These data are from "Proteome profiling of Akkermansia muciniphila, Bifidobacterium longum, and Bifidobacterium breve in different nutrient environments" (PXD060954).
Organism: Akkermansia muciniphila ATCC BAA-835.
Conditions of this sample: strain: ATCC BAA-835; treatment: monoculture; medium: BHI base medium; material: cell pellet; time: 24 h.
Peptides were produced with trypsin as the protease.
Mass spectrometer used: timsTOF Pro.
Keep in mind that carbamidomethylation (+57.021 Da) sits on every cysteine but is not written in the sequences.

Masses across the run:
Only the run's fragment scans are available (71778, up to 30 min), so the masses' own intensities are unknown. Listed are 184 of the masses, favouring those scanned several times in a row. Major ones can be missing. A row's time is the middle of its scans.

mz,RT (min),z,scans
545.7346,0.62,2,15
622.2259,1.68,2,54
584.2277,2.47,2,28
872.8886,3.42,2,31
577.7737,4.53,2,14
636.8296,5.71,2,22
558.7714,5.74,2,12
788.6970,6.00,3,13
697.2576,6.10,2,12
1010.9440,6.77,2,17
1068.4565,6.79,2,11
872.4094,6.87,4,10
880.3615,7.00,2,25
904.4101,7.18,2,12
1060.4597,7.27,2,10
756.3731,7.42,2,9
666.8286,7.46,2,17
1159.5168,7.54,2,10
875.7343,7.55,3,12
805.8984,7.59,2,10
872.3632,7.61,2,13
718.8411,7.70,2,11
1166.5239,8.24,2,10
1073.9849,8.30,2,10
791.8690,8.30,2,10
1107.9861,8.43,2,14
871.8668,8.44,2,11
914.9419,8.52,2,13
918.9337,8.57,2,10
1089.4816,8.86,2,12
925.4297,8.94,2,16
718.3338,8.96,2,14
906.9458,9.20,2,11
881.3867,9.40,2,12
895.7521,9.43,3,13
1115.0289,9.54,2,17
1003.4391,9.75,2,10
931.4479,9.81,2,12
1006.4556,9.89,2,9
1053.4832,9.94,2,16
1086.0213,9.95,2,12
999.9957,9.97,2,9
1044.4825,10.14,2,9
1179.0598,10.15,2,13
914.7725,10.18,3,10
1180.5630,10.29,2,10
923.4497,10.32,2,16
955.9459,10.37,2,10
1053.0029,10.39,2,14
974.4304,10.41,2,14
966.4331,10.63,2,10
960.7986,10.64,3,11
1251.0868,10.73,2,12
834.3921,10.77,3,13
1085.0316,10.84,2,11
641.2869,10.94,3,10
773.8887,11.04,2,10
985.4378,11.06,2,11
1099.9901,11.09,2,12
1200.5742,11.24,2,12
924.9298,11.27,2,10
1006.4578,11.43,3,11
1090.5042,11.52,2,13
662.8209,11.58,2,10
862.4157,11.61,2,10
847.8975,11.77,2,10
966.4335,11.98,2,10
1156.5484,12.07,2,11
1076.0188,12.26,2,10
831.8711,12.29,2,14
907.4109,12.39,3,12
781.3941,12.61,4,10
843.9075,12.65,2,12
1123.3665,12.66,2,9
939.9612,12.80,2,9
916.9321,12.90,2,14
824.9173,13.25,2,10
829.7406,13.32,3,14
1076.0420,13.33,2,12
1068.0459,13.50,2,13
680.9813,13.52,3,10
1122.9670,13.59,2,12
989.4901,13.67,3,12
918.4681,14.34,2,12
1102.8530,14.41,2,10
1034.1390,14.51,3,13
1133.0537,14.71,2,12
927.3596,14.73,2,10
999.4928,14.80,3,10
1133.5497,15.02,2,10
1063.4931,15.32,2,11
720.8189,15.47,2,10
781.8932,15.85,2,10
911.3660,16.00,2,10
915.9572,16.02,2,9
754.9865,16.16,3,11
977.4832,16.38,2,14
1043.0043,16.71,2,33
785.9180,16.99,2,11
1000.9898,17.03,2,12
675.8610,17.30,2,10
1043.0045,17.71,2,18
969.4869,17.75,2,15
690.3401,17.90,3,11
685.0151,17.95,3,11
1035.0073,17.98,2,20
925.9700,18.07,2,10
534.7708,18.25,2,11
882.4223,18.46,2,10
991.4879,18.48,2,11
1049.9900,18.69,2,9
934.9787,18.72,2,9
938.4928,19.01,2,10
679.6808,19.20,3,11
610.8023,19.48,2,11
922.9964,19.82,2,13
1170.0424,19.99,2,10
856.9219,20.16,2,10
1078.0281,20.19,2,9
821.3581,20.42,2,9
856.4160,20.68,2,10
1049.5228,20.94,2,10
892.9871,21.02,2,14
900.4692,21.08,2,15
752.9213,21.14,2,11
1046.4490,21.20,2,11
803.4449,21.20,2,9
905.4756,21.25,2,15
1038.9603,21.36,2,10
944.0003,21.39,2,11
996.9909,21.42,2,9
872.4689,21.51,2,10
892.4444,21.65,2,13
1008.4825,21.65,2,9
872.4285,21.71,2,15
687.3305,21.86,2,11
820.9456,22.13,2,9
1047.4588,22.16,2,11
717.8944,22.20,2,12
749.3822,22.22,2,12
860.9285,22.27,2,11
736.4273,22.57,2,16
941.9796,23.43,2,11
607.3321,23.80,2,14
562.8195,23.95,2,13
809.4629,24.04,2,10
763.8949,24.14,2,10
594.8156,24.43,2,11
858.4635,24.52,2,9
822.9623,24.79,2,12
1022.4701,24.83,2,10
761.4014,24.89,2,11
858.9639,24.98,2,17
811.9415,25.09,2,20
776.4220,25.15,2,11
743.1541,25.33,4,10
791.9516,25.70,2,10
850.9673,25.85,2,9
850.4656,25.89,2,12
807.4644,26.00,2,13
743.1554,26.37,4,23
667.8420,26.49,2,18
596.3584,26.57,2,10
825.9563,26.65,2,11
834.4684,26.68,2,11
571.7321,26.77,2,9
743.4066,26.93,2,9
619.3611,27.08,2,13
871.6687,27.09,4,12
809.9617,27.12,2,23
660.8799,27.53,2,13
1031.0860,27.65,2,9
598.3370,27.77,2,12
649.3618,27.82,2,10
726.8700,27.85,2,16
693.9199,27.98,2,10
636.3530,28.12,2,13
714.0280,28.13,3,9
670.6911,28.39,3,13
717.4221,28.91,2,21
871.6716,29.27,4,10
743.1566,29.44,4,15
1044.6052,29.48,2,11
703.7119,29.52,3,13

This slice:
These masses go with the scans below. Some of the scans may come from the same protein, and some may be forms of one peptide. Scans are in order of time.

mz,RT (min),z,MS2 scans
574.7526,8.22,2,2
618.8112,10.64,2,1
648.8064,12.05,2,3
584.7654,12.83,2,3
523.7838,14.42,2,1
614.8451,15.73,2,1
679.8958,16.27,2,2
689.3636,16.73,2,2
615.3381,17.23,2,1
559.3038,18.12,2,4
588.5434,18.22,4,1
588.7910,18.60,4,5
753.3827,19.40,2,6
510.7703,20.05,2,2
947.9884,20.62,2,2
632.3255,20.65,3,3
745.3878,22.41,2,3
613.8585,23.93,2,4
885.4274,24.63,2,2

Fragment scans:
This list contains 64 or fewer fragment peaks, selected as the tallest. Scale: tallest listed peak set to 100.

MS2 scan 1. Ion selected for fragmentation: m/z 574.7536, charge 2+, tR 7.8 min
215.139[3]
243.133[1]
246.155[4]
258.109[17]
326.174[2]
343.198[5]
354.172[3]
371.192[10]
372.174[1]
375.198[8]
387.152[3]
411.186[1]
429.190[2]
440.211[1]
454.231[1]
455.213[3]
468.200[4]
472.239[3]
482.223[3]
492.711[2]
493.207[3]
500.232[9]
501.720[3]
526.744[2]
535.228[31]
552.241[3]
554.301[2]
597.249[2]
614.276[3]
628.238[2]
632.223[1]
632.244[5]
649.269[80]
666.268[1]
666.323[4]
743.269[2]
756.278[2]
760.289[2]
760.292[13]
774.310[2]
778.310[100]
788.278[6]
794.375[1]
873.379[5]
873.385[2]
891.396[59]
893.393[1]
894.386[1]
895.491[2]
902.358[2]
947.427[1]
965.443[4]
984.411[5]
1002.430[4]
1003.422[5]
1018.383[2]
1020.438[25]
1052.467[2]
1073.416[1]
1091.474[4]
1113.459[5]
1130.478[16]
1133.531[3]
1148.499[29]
Fragment matches: 215.139 (int(EL-CO)), 243.133 (int(EL)), 246.155 (y2), 258.109 (b3), 343.198 (a4), 371.192 (b4), 372.174 (int(ELE)), 375.198 (y3), 472.239 (a5), 482.223 (b5-H2O), 500.232 (b5), 501.720 (y8-H2O 2+), 535.228 (y4), 597.249 (b6-NH3), 614.276 (b6), 632.244 (y5-NH3), 649.269 (y5), 774.310 (b7), 778.310 (y6), 873.385 (y7-H2O), 891.396 (y7), 1002.430 (y8-H2O), 1003.422 (y8-NH3), 1020.438 (y8), 1091.474 (y9), 1148.499 (precursor)
Top candidate: GAELENCEAR
Confidence: near certain, 99%
Could also be: -

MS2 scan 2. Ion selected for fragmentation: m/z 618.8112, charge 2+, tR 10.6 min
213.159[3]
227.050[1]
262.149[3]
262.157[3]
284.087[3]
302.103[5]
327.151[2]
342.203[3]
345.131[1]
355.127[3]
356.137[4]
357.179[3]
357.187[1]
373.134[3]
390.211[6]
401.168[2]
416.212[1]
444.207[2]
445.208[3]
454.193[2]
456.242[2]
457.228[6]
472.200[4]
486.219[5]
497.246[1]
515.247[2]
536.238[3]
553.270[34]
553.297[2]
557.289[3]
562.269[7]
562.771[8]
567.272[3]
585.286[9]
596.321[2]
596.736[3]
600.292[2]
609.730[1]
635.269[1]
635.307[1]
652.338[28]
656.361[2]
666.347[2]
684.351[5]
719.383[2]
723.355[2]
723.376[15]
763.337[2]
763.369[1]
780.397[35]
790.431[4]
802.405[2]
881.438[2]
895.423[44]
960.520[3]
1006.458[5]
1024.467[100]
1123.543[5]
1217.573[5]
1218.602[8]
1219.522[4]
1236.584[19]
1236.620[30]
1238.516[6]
Fragment matches: 213.159 (b2), 262.149 (y2), 342.203 (b3), 373.134 (int(EDGA)), 390.211 (y3), 401.168 (int(VEDG)), 457.228 (b4), 553.270 (y4), 557.289 (a6), 562.269 (y10 2+), 562.771 (y10 2+ 13C), 567.272 (b6-H2O), 585.286 (b6), 635.307 (y5-NH3), 652.338 (y5), 656.361 (a7), 666.347 (b7-H2O), 684.351 (b7), 723.376 (y6), 763.369 (y7-NH3), 780.397 (y7), 895.423 (y8), 1006.458 (y9-H2O), 1024.467 (y9), 1123.543 (y10), 1236.620 (precursor)
Top candidate: LVEDGAVYQSR
Confidence: near certain, 99%
Could also be: -

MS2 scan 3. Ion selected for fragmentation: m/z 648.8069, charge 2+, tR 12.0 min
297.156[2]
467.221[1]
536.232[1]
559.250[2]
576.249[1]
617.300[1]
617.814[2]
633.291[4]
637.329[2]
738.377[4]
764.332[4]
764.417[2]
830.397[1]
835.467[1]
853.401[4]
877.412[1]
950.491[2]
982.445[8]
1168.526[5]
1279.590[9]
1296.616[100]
Fragment matches: 467.221 (y3), 559.250 (b4), 576.249 (y9-NH3 2+), 637.329 (y5), 738.377 (y6), 830.397 (b7), 853.401 (y7), 982.445 (y8), 1168.526 (y9), 1296.616 (precursor)
Top candidate: KWEDTGLYER
Confidence: very likely, 90%
Could also be: -

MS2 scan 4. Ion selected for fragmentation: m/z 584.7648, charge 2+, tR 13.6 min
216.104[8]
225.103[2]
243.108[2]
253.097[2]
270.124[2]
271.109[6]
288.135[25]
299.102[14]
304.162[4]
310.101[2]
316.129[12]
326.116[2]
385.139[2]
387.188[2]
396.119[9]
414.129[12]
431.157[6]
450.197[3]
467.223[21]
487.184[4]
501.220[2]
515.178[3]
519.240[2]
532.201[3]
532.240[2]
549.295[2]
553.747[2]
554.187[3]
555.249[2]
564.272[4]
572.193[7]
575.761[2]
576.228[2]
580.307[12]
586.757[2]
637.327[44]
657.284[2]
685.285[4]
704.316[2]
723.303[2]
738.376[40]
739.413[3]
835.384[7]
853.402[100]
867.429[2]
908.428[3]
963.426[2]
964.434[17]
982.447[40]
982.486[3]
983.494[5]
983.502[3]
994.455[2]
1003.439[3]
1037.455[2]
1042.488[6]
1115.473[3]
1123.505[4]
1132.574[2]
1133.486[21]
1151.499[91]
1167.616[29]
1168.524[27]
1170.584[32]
Against scan 3, this peptide measures about 128.08 Da lighter. Shared peaks include that scan's y3, y5, y6, y7 and y8. Shifted by that mass: that scan's b4 to 431.157 (b3 here).
Fragment matches: 288.135 (a2), 304.162 (y2), 316.129 (b2), 387.188 (int(DTGL)), 431.157 (b3), 450.197 (y3-NH3), 467.223 (y3), 532.201 (b4), 575.761 (precursor-H2O 2+), 580.307 (y4), 637.327 (y5), 738.376 (y6), 835.384 (y7-H2O), 853.402 (y7), 964.434 (y8-H2O), 982.447 (y8), 1168.524 (precursor)
Top candidate: WEDTGLYER
Confidence: near certain, 99%
Could also be: -

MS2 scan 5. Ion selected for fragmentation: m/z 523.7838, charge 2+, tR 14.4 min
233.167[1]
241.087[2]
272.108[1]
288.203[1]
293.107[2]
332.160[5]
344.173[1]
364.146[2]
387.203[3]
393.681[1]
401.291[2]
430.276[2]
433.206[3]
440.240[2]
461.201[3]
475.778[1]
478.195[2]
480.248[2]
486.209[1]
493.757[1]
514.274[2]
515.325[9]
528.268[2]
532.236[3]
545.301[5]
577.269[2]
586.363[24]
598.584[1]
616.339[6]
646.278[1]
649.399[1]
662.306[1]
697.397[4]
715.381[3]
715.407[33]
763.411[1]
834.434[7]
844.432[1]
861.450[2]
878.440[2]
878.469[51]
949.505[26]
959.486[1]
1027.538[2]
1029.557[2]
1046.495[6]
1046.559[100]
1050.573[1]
Fragment matches: 288.203 (y2), 332.160 (b3), 364.146 (int(AYE)), 401.291 (y3), 433.206 (a4), 461.201 (b4), 515.325 (y4), 532.236 (b5), 586.363 (y5), 646.278 (b6), 697.397 (y6-H2O), 715.407 (y6), 861.450 (y7-NH3), 878.469 (y7), 949.505 (y8), 1046.559 (precursor)
Top candidate: PAYEANILR
Confidence: near certain, 99%
Could also be: -

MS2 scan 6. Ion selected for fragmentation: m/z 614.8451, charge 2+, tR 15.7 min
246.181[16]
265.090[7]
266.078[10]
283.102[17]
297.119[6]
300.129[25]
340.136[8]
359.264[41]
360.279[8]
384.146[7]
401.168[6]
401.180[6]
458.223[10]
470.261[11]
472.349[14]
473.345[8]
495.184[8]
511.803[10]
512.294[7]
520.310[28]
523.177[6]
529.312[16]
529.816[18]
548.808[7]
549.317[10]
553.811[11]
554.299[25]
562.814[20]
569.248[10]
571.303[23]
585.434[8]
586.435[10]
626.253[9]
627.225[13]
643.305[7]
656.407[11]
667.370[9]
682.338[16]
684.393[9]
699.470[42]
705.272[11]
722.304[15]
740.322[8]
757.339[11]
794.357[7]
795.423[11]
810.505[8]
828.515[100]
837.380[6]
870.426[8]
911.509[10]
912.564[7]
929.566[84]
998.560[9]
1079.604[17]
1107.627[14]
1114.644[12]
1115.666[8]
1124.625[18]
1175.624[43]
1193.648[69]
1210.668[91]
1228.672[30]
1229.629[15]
Fragment matches: 246.181 (y2), 283.102 (b3-NH3), 300.129 (b3), 359.264 (y3), 384.146 (b4-NH3), 401.180 (b4), 458.223 (int(TENL)), 470.261 (int(ENLI)), 472.349 (y4), 520.310 (y9-H2O 2+), 529.312 (y9 2+), 529.816 (y9 2+ 13C), 549.317 (y10-NH3 2+), 585.434 (y5), 626.253 (b6-H2O), 627.225 (b6-NH3), 699.470 (y6), 740.322 (b7-NH3), 757.339 (b7), 810.505 (y7-H2O), 828.515 (y7), 870.426 (b8), 929.566 (y8), 1114.644 (y10)
Top candidate: NGQTENLIIVK
Confidence: near certain, 99%
Could also be: -

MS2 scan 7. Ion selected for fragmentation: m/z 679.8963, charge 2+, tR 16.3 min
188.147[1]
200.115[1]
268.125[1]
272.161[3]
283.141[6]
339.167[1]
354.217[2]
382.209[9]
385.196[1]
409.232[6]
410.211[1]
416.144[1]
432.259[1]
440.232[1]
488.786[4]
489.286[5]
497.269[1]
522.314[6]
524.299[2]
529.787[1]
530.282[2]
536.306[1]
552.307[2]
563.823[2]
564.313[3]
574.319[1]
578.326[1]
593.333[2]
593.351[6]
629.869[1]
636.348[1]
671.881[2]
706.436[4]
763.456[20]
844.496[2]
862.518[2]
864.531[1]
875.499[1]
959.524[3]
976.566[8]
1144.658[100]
Fragment matches: 283.141 (int(PAN)), 382.209 (int(PANV)), 409.232 (y3), 488.786 (y9 2+), 497.269 (b5), 522.314 (y4), 524.299 (y10 2+), 564.313 (y11-NH3 2+), 578.326 (b6-H2O), 593.351 (y5), 706.436 (y6), 763.456 (y7), 862.518 (y8), 976.566 (y9), 1144.658 (y11)
Top candidate: TLPANVGLALHPR
Confidence: likely, 75%
Could also be: TLPANVGIALHPR (long shot, 25%)
The sequence fits with Ile and with Leu.

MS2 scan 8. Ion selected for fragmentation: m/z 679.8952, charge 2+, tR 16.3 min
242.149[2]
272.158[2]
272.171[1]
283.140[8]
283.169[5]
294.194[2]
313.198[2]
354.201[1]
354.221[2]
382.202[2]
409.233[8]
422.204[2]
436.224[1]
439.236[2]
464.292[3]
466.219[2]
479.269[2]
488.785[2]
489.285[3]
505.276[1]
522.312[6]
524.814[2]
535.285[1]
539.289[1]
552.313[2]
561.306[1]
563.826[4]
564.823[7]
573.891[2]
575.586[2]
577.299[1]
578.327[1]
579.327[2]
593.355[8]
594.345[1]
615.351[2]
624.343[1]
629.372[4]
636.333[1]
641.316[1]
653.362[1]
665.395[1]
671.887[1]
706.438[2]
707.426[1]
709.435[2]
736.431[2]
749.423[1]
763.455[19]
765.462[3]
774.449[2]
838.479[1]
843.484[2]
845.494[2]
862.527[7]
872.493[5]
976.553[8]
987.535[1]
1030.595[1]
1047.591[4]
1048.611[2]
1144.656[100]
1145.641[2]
Fragment matches: 242.149 (int(GLA)), 272.171 (y2), 283.140 (int(PAN)), 409.233 (y3), 479.269 (b5-H2O), 488.785 (y9 2+), 522.312 (y4), 552.313 (int(PANVGL)), 578.327 (b6-H2O), 593.355 (y5), 629.372 (y12 2+), 636.333 (b7-NH3), 653.362 (b7), 706.438 (y6), 749.423 (b8-NH3), 763.455 (y7), 845.494 (y8-NH3), 862.527 (y8), 976.553 (y9), 1030.595 (y10-NH3), 1047.591 (y10), 1144.656 (y11)
Top candidate: TLPANVGLALHPR
Confidence: likely, 75%
Could also be: TLPANVGIALHPR (long shot, 25%)
The sequence fits with Ile and with Leu.

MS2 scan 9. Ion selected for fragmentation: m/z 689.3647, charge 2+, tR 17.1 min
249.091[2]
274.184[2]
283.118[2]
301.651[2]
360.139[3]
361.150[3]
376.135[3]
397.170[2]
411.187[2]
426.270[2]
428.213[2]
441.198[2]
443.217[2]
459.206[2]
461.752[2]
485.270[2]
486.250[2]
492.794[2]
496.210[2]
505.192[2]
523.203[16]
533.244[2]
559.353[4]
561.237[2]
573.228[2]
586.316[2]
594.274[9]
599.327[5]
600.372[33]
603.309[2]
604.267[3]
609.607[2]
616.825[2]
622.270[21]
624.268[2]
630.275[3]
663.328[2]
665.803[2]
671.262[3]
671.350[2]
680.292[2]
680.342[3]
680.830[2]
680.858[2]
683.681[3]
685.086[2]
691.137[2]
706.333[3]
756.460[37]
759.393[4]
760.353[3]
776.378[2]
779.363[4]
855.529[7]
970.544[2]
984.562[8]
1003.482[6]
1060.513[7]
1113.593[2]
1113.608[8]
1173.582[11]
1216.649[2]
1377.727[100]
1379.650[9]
Fragment matches: 360.139 (int(TEE)), 459.206 (int(TEEV)), 492.794 (y10 2+), 505.192 (b4-H2O), 523.203 (b4), 594.274 (a5), 599.327 (y12-NH3 2+), 600.372 (y6), 604.267 (b5-H2O), 622.270 (b5), 680.858 (precursor-NH3 2+), 756.460 (y8), 760.353 (b7-H2O), 855.529 (y9), 984.562 (y10), 1113.608 (y11), 1377.727 (precursor)
Top candidate: YTEEVGVPSLVGK
Confidence: very likely, 90%
Could also be: -

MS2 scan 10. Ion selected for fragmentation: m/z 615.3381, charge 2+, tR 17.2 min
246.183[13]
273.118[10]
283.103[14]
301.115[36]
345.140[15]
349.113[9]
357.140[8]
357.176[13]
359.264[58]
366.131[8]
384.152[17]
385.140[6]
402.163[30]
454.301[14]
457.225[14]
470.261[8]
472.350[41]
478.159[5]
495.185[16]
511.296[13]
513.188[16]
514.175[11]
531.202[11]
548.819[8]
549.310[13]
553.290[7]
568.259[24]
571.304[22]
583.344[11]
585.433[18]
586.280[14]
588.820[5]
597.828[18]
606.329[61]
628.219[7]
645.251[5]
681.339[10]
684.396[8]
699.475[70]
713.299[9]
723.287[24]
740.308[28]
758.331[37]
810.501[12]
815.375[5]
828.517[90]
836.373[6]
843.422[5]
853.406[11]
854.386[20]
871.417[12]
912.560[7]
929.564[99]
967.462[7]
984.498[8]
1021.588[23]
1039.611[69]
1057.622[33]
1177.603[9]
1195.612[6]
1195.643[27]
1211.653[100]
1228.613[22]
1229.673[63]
Relative to scan 6, the neutral mass is about 0.99 Da heavier. Shared peaks include that scan's y2, y3, y4, y5, y6, y7 and y8. Moved by the same mass: scan 6's b3 to 301.115, b4 to 402.163, b7 to 758.331, b8 to 871.417.
Fragment matches: 246.183 (y2), 273.118 (a3), 283.103 (b3-H2O), 301.115 (b3), 345.140 (int(TEN)), 357.176 (int(ENL)), 359.264 (y3), 384.152 (b4-H2O), 385.140 (b4-NH3), 402.163 (b4), 454.301 (int(NLII)), 470.261 (int(ENLI)), 472.350 (y4), 513.188 (b5-H2O), 514.175 (b5-NH3), 531.202 (b5), 548.819 (y10-H2O 2+), 549.310 (y10-NH3 2+), 585.433 (y5), 606.329 (precursor-H2O 2+), 628.219 (b6-NH3), 645.251 (b6), 699.475 (y6), 758.331 (b7), 810.501 (y7-H2O), 828.517 (y7), 843.422 (a8), 853.406 (b8-H2O), 854.386 (b8-NH3), 871.417 (b8), 929.564 (y8), 967.462 (b9-NH3), 984.498 (b9), 1039.611 (y9-H2O), 1057.622 (y9), 1229.673 (precursor)
Top candidate: N(+0.98)GQTENLIIVK
Confidence: near certain, 99%
Could also be: -

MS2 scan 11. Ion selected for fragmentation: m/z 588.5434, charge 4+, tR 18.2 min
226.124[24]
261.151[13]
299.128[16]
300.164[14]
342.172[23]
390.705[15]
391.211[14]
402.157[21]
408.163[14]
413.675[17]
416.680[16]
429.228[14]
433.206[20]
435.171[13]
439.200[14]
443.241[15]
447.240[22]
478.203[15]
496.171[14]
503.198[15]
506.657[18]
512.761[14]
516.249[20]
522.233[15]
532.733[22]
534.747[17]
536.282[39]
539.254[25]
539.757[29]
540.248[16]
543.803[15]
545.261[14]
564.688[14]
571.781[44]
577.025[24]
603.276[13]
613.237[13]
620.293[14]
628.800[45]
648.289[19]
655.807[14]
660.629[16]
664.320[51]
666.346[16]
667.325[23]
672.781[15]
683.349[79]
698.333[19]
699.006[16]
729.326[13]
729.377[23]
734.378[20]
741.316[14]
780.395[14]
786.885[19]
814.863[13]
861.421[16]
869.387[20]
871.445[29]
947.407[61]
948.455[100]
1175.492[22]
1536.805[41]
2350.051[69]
Fragment matches: 261.151 (y2), 342.172 (b6 2+), 390.705 (b7 2+), 512.761 (b9 2+), 534.747 (y10-NH3 2+), 571.781 (y11 2+), 620.293 (y12-NH3 2+), 628.800 (y12 2+), 655.807 (y13-NH3 2+), 664.320 (y13 2+), 683.349 (b6), 734.378 (y7), 780.395 (b7), 871.445 (y8)
Top candidate: FLLHDGPPFANGDVHMGTALNK
Confidence: very likely, 90%
Could also be: -

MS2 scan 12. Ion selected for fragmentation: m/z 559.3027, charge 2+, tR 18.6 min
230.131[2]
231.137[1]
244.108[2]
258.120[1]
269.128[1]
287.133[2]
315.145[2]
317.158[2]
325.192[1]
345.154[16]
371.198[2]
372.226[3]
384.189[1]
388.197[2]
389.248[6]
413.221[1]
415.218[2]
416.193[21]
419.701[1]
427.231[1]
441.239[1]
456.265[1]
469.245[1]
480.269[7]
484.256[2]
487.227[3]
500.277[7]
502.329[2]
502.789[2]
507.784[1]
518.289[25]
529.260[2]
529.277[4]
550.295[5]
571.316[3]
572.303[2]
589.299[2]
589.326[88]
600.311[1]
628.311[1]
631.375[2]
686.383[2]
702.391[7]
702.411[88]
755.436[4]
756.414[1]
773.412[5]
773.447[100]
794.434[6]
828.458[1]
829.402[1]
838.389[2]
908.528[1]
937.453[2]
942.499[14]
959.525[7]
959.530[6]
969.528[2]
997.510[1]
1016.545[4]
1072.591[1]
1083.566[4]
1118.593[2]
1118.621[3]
Fragment matches: 244.108 (int(GW)), 258.120 (int(WA)), 315.145 (int(GWA)), 317.158 (a3), 345.154 (b3), 372.226 (y3-NH3), 388.197 (a4), 389.248 (y3), 415.218 (int(LAET)), 416.193 (b4), 480.269 (y8 2+), 500.277 (y4-H2O), 518.289 (y4), 529.277 (b5), 550.295 (precursor-H2O 2+), 571.316 (y5-H2O), 572.303 (y5-NH3), 589.326 (y5), 600.311 (b6), 702.411 (y6), 755.436 (y7-H2O), 756.414 (y7-NH3), 773.447 (y7), 942.499 (y8-NH3), 959.530 (y8), 1016.545 (y9)
Top candidate: TGWALAETIR
Confidence: near certain, 99%
Could also be: -

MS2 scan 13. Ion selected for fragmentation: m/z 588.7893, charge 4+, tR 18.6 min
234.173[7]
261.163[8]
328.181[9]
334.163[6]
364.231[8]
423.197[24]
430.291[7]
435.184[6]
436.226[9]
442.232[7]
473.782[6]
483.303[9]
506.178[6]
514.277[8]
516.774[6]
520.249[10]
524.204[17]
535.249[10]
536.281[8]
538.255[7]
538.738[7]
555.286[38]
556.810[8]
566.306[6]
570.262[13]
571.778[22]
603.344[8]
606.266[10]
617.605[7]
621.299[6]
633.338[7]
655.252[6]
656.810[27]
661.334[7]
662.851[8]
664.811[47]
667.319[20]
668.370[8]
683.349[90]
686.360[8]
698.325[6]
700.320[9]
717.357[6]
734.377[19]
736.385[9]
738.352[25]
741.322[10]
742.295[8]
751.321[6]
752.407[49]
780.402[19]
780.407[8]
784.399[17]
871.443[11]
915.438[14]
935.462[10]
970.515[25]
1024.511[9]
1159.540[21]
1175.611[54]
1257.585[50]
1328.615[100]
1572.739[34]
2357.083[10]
Relative to scan 11, this peptide measures about 0.98 Da heavier. Shared peaks include that scan's b6, b7, y7, y8 and y11 2+. Moved by the same mass, divided by the ion's charge: scan 11's y13 2+ to 664.811.
Fragment matches: 261.163 (b2), 364.231 (int(LLH)), 423.197 (int(LHDG)), 436.226 (y8 2+), 571.778 (y11 2+), 603.344 (y6), 664.811 (y13 2+), 683.349 (b6), 717.357 (y7-NH3), 734.377 (y7), 738.352 (y14 2+), 752.407 (a7), 780.402 (b7), 871.443 (y8), 970.515 (y9), 1024.511 (b9), 1257.585 (y12), 1328.615 (y13), 1572.739 (y15)
Top candidate: FLLHDGPPFAN(+0.98)GDVHMGTALNK
Confidence: near certain, 99%
Could also be: -

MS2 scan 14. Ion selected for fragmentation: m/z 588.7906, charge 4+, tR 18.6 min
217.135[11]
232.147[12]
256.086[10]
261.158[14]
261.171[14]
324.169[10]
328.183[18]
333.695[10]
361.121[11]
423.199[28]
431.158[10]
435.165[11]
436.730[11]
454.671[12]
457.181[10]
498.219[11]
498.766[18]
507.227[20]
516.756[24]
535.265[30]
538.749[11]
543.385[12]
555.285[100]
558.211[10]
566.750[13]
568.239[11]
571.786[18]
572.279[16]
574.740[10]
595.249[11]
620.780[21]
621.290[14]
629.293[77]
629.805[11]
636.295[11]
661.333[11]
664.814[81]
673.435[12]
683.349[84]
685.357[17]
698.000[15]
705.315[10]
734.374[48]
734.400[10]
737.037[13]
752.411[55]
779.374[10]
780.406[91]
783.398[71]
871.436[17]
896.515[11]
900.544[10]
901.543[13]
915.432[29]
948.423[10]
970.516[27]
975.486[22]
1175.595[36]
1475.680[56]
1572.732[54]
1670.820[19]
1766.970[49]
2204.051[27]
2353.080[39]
Same precursor as scan 13 and at about the same time. Shared peaks include that scan's b6, b7, y7, y8, y9, y11 2+, y13 2+ and y15.
Fragment matches: 261.158 (b2), 324.169 (y9 3+), 423.199 (int(LHDG)), 571.786 (y11 2+), 620.780 (y12-NH3 2+), 629.293 (y12 2+), 664.814 (y13 2+), 683.349 (b6), 698.000 (b20 3+), 734.374 (y7), 780.406 (b7), 871.436 (y8), 970.516 (y9), 1475.680 (y14), 1572.732 (y15)
Top candidate: FLLHDGPPFAN(+0.98)GDVHMGTALNK
Confidence: very likely, 95%
Could also be: -

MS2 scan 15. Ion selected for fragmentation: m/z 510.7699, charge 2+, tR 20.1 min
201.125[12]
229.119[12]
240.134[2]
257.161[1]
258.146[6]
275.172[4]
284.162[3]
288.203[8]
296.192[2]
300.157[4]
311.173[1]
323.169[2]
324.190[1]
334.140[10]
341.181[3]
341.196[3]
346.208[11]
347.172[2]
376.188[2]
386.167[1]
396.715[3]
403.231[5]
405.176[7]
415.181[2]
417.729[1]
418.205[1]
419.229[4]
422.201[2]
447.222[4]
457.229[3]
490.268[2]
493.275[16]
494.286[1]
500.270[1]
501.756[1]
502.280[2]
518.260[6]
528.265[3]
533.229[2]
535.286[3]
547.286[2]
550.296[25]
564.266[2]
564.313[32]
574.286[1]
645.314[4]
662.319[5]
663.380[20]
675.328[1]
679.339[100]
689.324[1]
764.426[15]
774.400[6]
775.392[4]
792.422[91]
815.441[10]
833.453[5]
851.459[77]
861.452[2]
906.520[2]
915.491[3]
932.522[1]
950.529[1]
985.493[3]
Fragment matches: 201.125 (a2), 229.119 (b2), 257.161 (y2-H2O), 258.146 (y2-NH3), 275.172 (y2), 300.157 (int(LDA)), 324.190 (b3-H2O), 334.140 (int(DAF)), 346.208 (y3), 347.172 (int(FAQ)), 396.715 (y7 2+), 405.176 (int(DAFA)), 418.205 (int(AFAQ)), 447.222 (int(LDAF)), 457.229 (b4), 493.275 (y4), 500.270 (a5), 528.265 (b5), 547.286 (y5-NH3), 564.313 (y5), 662.319 (y6-NH3), 675.328 (b6), 679.339 (y6), 775.392 (y7-NH3), 792.422 (y7)
Top candidate: DLLDAFAQK
Confidence: near certain, 99%
Could also be: -
Apparently also in the isolation window: AVSTLFDLR, charge 2, m/z 511.29; its peaks: 288.203 (y2), 403.231 (y3), 550.296 (y4), 663.380 (y5), 764.426 (y6), 851.459 (y7), 950.529 (y8)

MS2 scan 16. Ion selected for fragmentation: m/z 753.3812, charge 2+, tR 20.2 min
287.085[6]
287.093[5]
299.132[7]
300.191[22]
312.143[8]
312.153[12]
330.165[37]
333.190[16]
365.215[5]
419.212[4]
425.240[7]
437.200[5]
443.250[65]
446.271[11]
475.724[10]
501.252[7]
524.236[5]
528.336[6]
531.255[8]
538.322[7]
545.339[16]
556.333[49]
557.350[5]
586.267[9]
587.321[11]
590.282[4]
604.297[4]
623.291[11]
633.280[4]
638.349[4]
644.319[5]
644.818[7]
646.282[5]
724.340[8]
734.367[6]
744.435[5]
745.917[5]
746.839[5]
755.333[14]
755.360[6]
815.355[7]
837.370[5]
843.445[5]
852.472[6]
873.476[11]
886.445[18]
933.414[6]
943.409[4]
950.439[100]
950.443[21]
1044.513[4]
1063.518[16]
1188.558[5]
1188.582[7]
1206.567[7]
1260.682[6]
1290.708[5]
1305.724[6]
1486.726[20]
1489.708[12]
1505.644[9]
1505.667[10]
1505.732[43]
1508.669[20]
Fragment matches: 312.153 (b3-H2O), 330.165 (b3), 419.212 (y3), 425.240 (b4-H2O), 443.250 (b4), 475.724 (y8 2+), 528.336 (a5), 538.322 (b5-H2O), 556.333 (b5), 623.291 (y5), 724.340 (y6), 886.445 (y8-CH4SO), 933.414 (y8-NH3), 950.439 (y8), 1063.518 (y9)
Top candidate: DTILLPETGFPM(+15.99)R
Confidence: near certain, 99%
Could also be: -

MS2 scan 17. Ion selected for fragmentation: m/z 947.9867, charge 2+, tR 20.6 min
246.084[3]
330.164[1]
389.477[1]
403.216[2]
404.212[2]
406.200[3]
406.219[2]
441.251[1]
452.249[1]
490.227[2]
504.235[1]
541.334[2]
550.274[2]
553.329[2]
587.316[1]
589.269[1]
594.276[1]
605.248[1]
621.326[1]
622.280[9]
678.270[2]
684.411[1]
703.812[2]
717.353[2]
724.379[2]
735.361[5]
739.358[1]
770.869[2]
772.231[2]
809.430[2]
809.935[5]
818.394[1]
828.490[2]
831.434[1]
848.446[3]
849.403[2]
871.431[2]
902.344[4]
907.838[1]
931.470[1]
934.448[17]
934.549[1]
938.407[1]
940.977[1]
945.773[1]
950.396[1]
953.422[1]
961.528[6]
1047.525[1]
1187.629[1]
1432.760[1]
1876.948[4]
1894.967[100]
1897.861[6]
Fragment matches: 330.164 (int(DTI)), 403.216 (y3), 406.200 (b3), 550.274 (y4), 605.248 (b5-NH3), 622.280 (b5), 717.353 (b6-H2O), 735.361 (b6), 809.430 (y14 2+), 831.434 (b7-NH3), 848.446 (b7), 934.448 (y8), 961.528 (b8), 1047.525 (y9), 1187.629 (b10), 1894.967 (precursor)
Top candidate: NYKDTILLPETGFPMR
Confidence: near certain, 99%
Could also be: -

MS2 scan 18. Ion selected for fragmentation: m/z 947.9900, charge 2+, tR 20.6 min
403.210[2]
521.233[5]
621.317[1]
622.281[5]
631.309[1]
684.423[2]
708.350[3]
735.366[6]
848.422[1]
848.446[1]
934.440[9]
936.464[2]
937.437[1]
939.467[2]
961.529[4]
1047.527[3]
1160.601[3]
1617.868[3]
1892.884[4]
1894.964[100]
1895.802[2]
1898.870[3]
The same precursor as scan 17 and at about the same time. The peaks in common include that scan's b5, b6, b7, b8, y3, y8 and y9.
Fragment matches: 403.210 (y3), 521.233 (b4), 622.281 (b5), 708.350 (y6), 735.366 (b6), 848.446 (b7), 934.440 (y8), 939.467 (precursor-NH3 2+), 961.529 (b8), 1047.527 (y9), 1160.601 (y10), 1617.868 (y14), 1894.964 (precursor)
Top candidate: NYKDTILLPETGFPMR
Confidence: near certain, 99%
Could also be: -

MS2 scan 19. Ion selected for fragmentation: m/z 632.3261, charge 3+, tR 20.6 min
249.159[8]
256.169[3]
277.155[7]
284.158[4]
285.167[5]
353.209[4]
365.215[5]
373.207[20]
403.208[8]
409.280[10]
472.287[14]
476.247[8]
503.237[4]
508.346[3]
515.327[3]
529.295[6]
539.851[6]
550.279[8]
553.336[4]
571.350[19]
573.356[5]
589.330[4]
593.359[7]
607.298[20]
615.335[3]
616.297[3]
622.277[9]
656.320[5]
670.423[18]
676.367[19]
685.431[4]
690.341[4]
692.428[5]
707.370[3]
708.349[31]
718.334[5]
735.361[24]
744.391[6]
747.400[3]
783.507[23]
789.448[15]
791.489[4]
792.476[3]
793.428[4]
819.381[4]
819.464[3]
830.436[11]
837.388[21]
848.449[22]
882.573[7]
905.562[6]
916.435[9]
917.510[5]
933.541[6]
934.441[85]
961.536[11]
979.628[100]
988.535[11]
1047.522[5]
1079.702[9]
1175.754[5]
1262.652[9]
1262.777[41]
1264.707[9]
Same neutral mass as scan 17, in a different charge state and at about the same time. Shared peaks include that scan's b5, b6, b7, b8, y3, y4, y8 and y9.
Fragment matches: 403.208 (y3), 550.279 (y4), 607.298 (y5), 622.277 (b5), 690.341 (y6-H2O), 707.370 (a6), 708.349 (y6), 718.334 (b6-NH3), 735.361 (b6), 819.381 (y7-H2O), 830.436 (b7-H2O), 837.388 (y7), 848.449 (b7), 916.435 (y8-H2O), 933.541 (a8), 934.441 (y8), 961.536 (b8), 1047.522 (y9)
Top candidate: NYKDTILLPETGFPMR
Confidence: near certain, 99%
Could also be: -
Apparently also in the isolation window: SPVPVLVVPVTR, charge 2, m/z 631.89; its peaks: 284.158 (b3), 472.287 (y4), 571.350 (y5), 593.359 (b6), 670.423 (y6), 692.428 (b7), 783.507 (y7), 882.573 (y8), 979.628 (y9)

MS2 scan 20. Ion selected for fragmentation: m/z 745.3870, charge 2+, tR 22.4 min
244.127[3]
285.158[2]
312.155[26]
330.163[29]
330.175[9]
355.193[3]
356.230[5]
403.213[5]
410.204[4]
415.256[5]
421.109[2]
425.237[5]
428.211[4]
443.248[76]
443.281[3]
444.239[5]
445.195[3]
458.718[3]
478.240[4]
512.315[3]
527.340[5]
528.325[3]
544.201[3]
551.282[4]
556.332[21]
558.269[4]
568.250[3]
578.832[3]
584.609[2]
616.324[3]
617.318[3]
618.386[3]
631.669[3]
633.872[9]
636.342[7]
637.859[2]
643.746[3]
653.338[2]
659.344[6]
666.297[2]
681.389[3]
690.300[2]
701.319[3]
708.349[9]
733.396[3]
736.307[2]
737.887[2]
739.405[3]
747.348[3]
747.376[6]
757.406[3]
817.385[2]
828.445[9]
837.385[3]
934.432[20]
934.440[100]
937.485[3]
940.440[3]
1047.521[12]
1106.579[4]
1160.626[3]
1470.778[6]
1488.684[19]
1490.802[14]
Relative to scan 16, the neutral mass is about 15.99 Da lighter. The peaks in common include scan 16's b3, b4 and b5. Moved by the same mass: that scan's y3 to 403.213, y6 to 708.349, y8 to 934.440, y9 to 1047.521.
Fragment matches: 312.155 (b3-H2O), 330.163 (b3), 403.213 (y3), 415.256 (a4), 425.237 (b4-H2O), 443.248 (b4), 458.718 (y8-H2O 2+), 556.332 (b5), 708.349 (y6), 837.385 (y7), 934.440 (y8), 1047.521 (y9), 1160.626 (y10)
Top candidate: DTILLPETGFPMR
Confidence: near certain, 99%
Could also be: -

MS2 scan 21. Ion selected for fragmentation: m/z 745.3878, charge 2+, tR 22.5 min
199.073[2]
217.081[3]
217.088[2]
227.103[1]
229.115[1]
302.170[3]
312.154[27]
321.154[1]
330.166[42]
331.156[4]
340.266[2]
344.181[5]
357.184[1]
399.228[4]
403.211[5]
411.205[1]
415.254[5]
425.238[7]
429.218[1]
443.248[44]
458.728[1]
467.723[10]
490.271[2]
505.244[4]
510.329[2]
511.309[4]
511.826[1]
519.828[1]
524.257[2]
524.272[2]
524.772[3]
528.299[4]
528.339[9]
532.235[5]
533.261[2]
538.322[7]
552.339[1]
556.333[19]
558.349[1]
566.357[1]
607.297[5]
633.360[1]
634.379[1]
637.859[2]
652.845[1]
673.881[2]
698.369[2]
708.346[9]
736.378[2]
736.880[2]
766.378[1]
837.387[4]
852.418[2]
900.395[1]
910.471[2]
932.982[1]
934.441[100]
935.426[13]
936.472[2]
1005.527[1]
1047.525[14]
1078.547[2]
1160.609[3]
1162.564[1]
The same precursor as scan 20 and at about the same time. Shared peaks include that scan's b4, b5, y3, y6, y7, y8, y9 and y10.
Fragment matches: 199.073 (b2-H2O), 217.081 (b2), 227.103 (int(PE)), 302.170 (a3), 312.154 (b3-H2O), 330.166 (b3), 403.211 (y3), 415.254 (a4), 425.238 (b4-H2O), 443.248 (b4), 467.723 (y8 2+), 528.339 (a5), 532.235 (int(PETGF)), 538.322 (b5-H2O), 556.333 (b5), 607.297 (y5), 708.346 (y6), 736.378 (precursor-H2O 2+), 736.880 (precursor-NH3 2+), 837.387 (y7), 934.441 (y8), 1047.525 (y9), 1160.609 (y10)
Top candidate: DTILLPETGFPMR
Confidence: near certain, 99%
Could also be: -

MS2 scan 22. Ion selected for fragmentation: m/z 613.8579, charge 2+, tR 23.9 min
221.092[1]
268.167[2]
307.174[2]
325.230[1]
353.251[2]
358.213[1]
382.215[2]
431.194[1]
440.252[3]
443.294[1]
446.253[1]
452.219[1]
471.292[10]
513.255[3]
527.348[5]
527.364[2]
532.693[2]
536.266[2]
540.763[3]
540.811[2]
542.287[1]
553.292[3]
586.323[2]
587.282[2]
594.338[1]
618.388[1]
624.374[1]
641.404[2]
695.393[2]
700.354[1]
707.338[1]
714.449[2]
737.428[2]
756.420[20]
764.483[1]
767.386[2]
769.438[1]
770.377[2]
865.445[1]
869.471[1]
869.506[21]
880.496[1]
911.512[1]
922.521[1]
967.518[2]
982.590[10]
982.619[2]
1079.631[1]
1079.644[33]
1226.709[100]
Fragment matches: 268.167 (int(PLG)), 358.213 (b3), 471.292 (b4), 527.348 (y5), 586.323 (b5), 624.374 (y6-NH3), 641.404 (y6), 700.354 (b6), 756.420 (y7), 869.506 (y8), 967.518 (b9), 982.590 (y9), 1079.644 (y10), 1226.709 (precursor)
Top candidate: FPLLDNPLGLK
Confidence: near certain, 99%
Could also be: -

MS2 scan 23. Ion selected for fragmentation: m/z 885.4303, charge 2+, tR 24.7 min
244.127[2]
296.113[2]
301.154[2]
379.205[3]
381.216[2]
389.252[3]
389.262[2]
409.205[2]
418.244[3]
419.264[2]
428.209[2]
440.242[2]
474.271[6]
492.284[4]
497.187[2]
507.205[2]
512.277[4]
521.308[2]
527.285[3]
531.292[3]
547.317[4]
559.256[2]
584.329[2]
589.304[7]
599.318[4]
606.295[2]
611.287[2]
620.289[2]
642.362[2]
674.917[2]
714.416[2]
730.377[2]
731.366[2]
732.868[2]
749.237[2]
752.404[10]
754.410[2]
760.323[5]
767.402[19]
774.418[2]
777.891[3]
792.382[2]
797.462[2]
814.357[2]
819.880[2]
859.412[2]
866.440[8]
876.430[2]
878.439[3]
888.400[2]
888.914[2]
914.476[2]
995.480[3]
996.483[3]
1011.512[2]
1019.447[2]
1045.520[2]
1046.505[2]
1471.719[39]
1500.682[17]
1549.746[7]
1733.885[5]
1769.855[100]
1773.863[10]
Fragment matches: 379.205 (y3), 474.271 (b5), 492.284 (y4), 589.304 (b6), 752.404 (y6), 819.880 (y14-H2O 2+), 866.440 (y7), 876.430 (precursor-H2O 2+), 995.480 (y8), 996.483 (y8 13C), 1500.682 (y12), 1769.855 (precursor)
Top candidate: LGVFGDWENPYLTMK
Confidence: near certain, 99%
Could also be: -

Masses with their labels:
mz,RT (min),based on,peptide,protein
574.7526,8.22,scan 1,GAELENCEAR,ileS
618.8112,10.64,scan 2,LVEDGAVYQSR,ileS
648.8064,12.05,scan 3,KWEDTGLYER,ileS
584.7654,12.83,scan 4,WEDTGLYER,ileS
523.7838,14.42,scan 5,PAYEANILR,ileS
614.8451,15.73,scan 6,NGQTENLIIVK,ileS
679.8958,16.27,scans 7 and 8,TLPANVGLALHPR (I or L uncertain),ileS
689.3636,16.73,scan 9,YTEEVGVPSLVGK,ileS
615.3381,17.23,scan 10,N(+0.98)GQTENLIIVK,ileS
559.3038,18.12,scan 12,TGWALAETIR,ileS
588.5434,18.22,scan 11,FLLHDGPPFANGDVHMGTALNK,ileS
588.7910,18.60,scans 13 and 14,FLLHDGPPFAN(+0.98)GDVHMGTALNK,ileS
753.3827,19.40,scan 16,DTILLPETGFPM(+15.99)R,ileS
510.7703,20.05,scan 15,DLLDAFAQK,ileS
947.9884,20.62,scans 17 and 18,NYKDTILLPETGFPMR,ileS
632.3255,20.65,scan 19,NYKDTILLPETGFPMR,ileS
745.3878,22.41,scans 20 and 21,DTILLPETGFPMR,ileS
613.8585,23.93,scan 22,FPLLDNPLGLK,ileS
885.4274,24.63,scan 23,LGVFGDWENPYLTMK,ileS

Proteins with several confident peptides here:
- Scans 1, 2, 3, 4, 5, 6, 7, 8, 9, 10, 11, 12, 13, 14, 15, 16, 17, 18, 19, 20, 21, 22 and 23: 15 peptides of Isoleucine--tRNA ligase (ileS, B2UM84). These scans cover residues 7-22, 35-44, 57-78, 146-169, 174-184, 216-226, 238-250, 261-290, 294-303 and 359-371 of its 909 residues.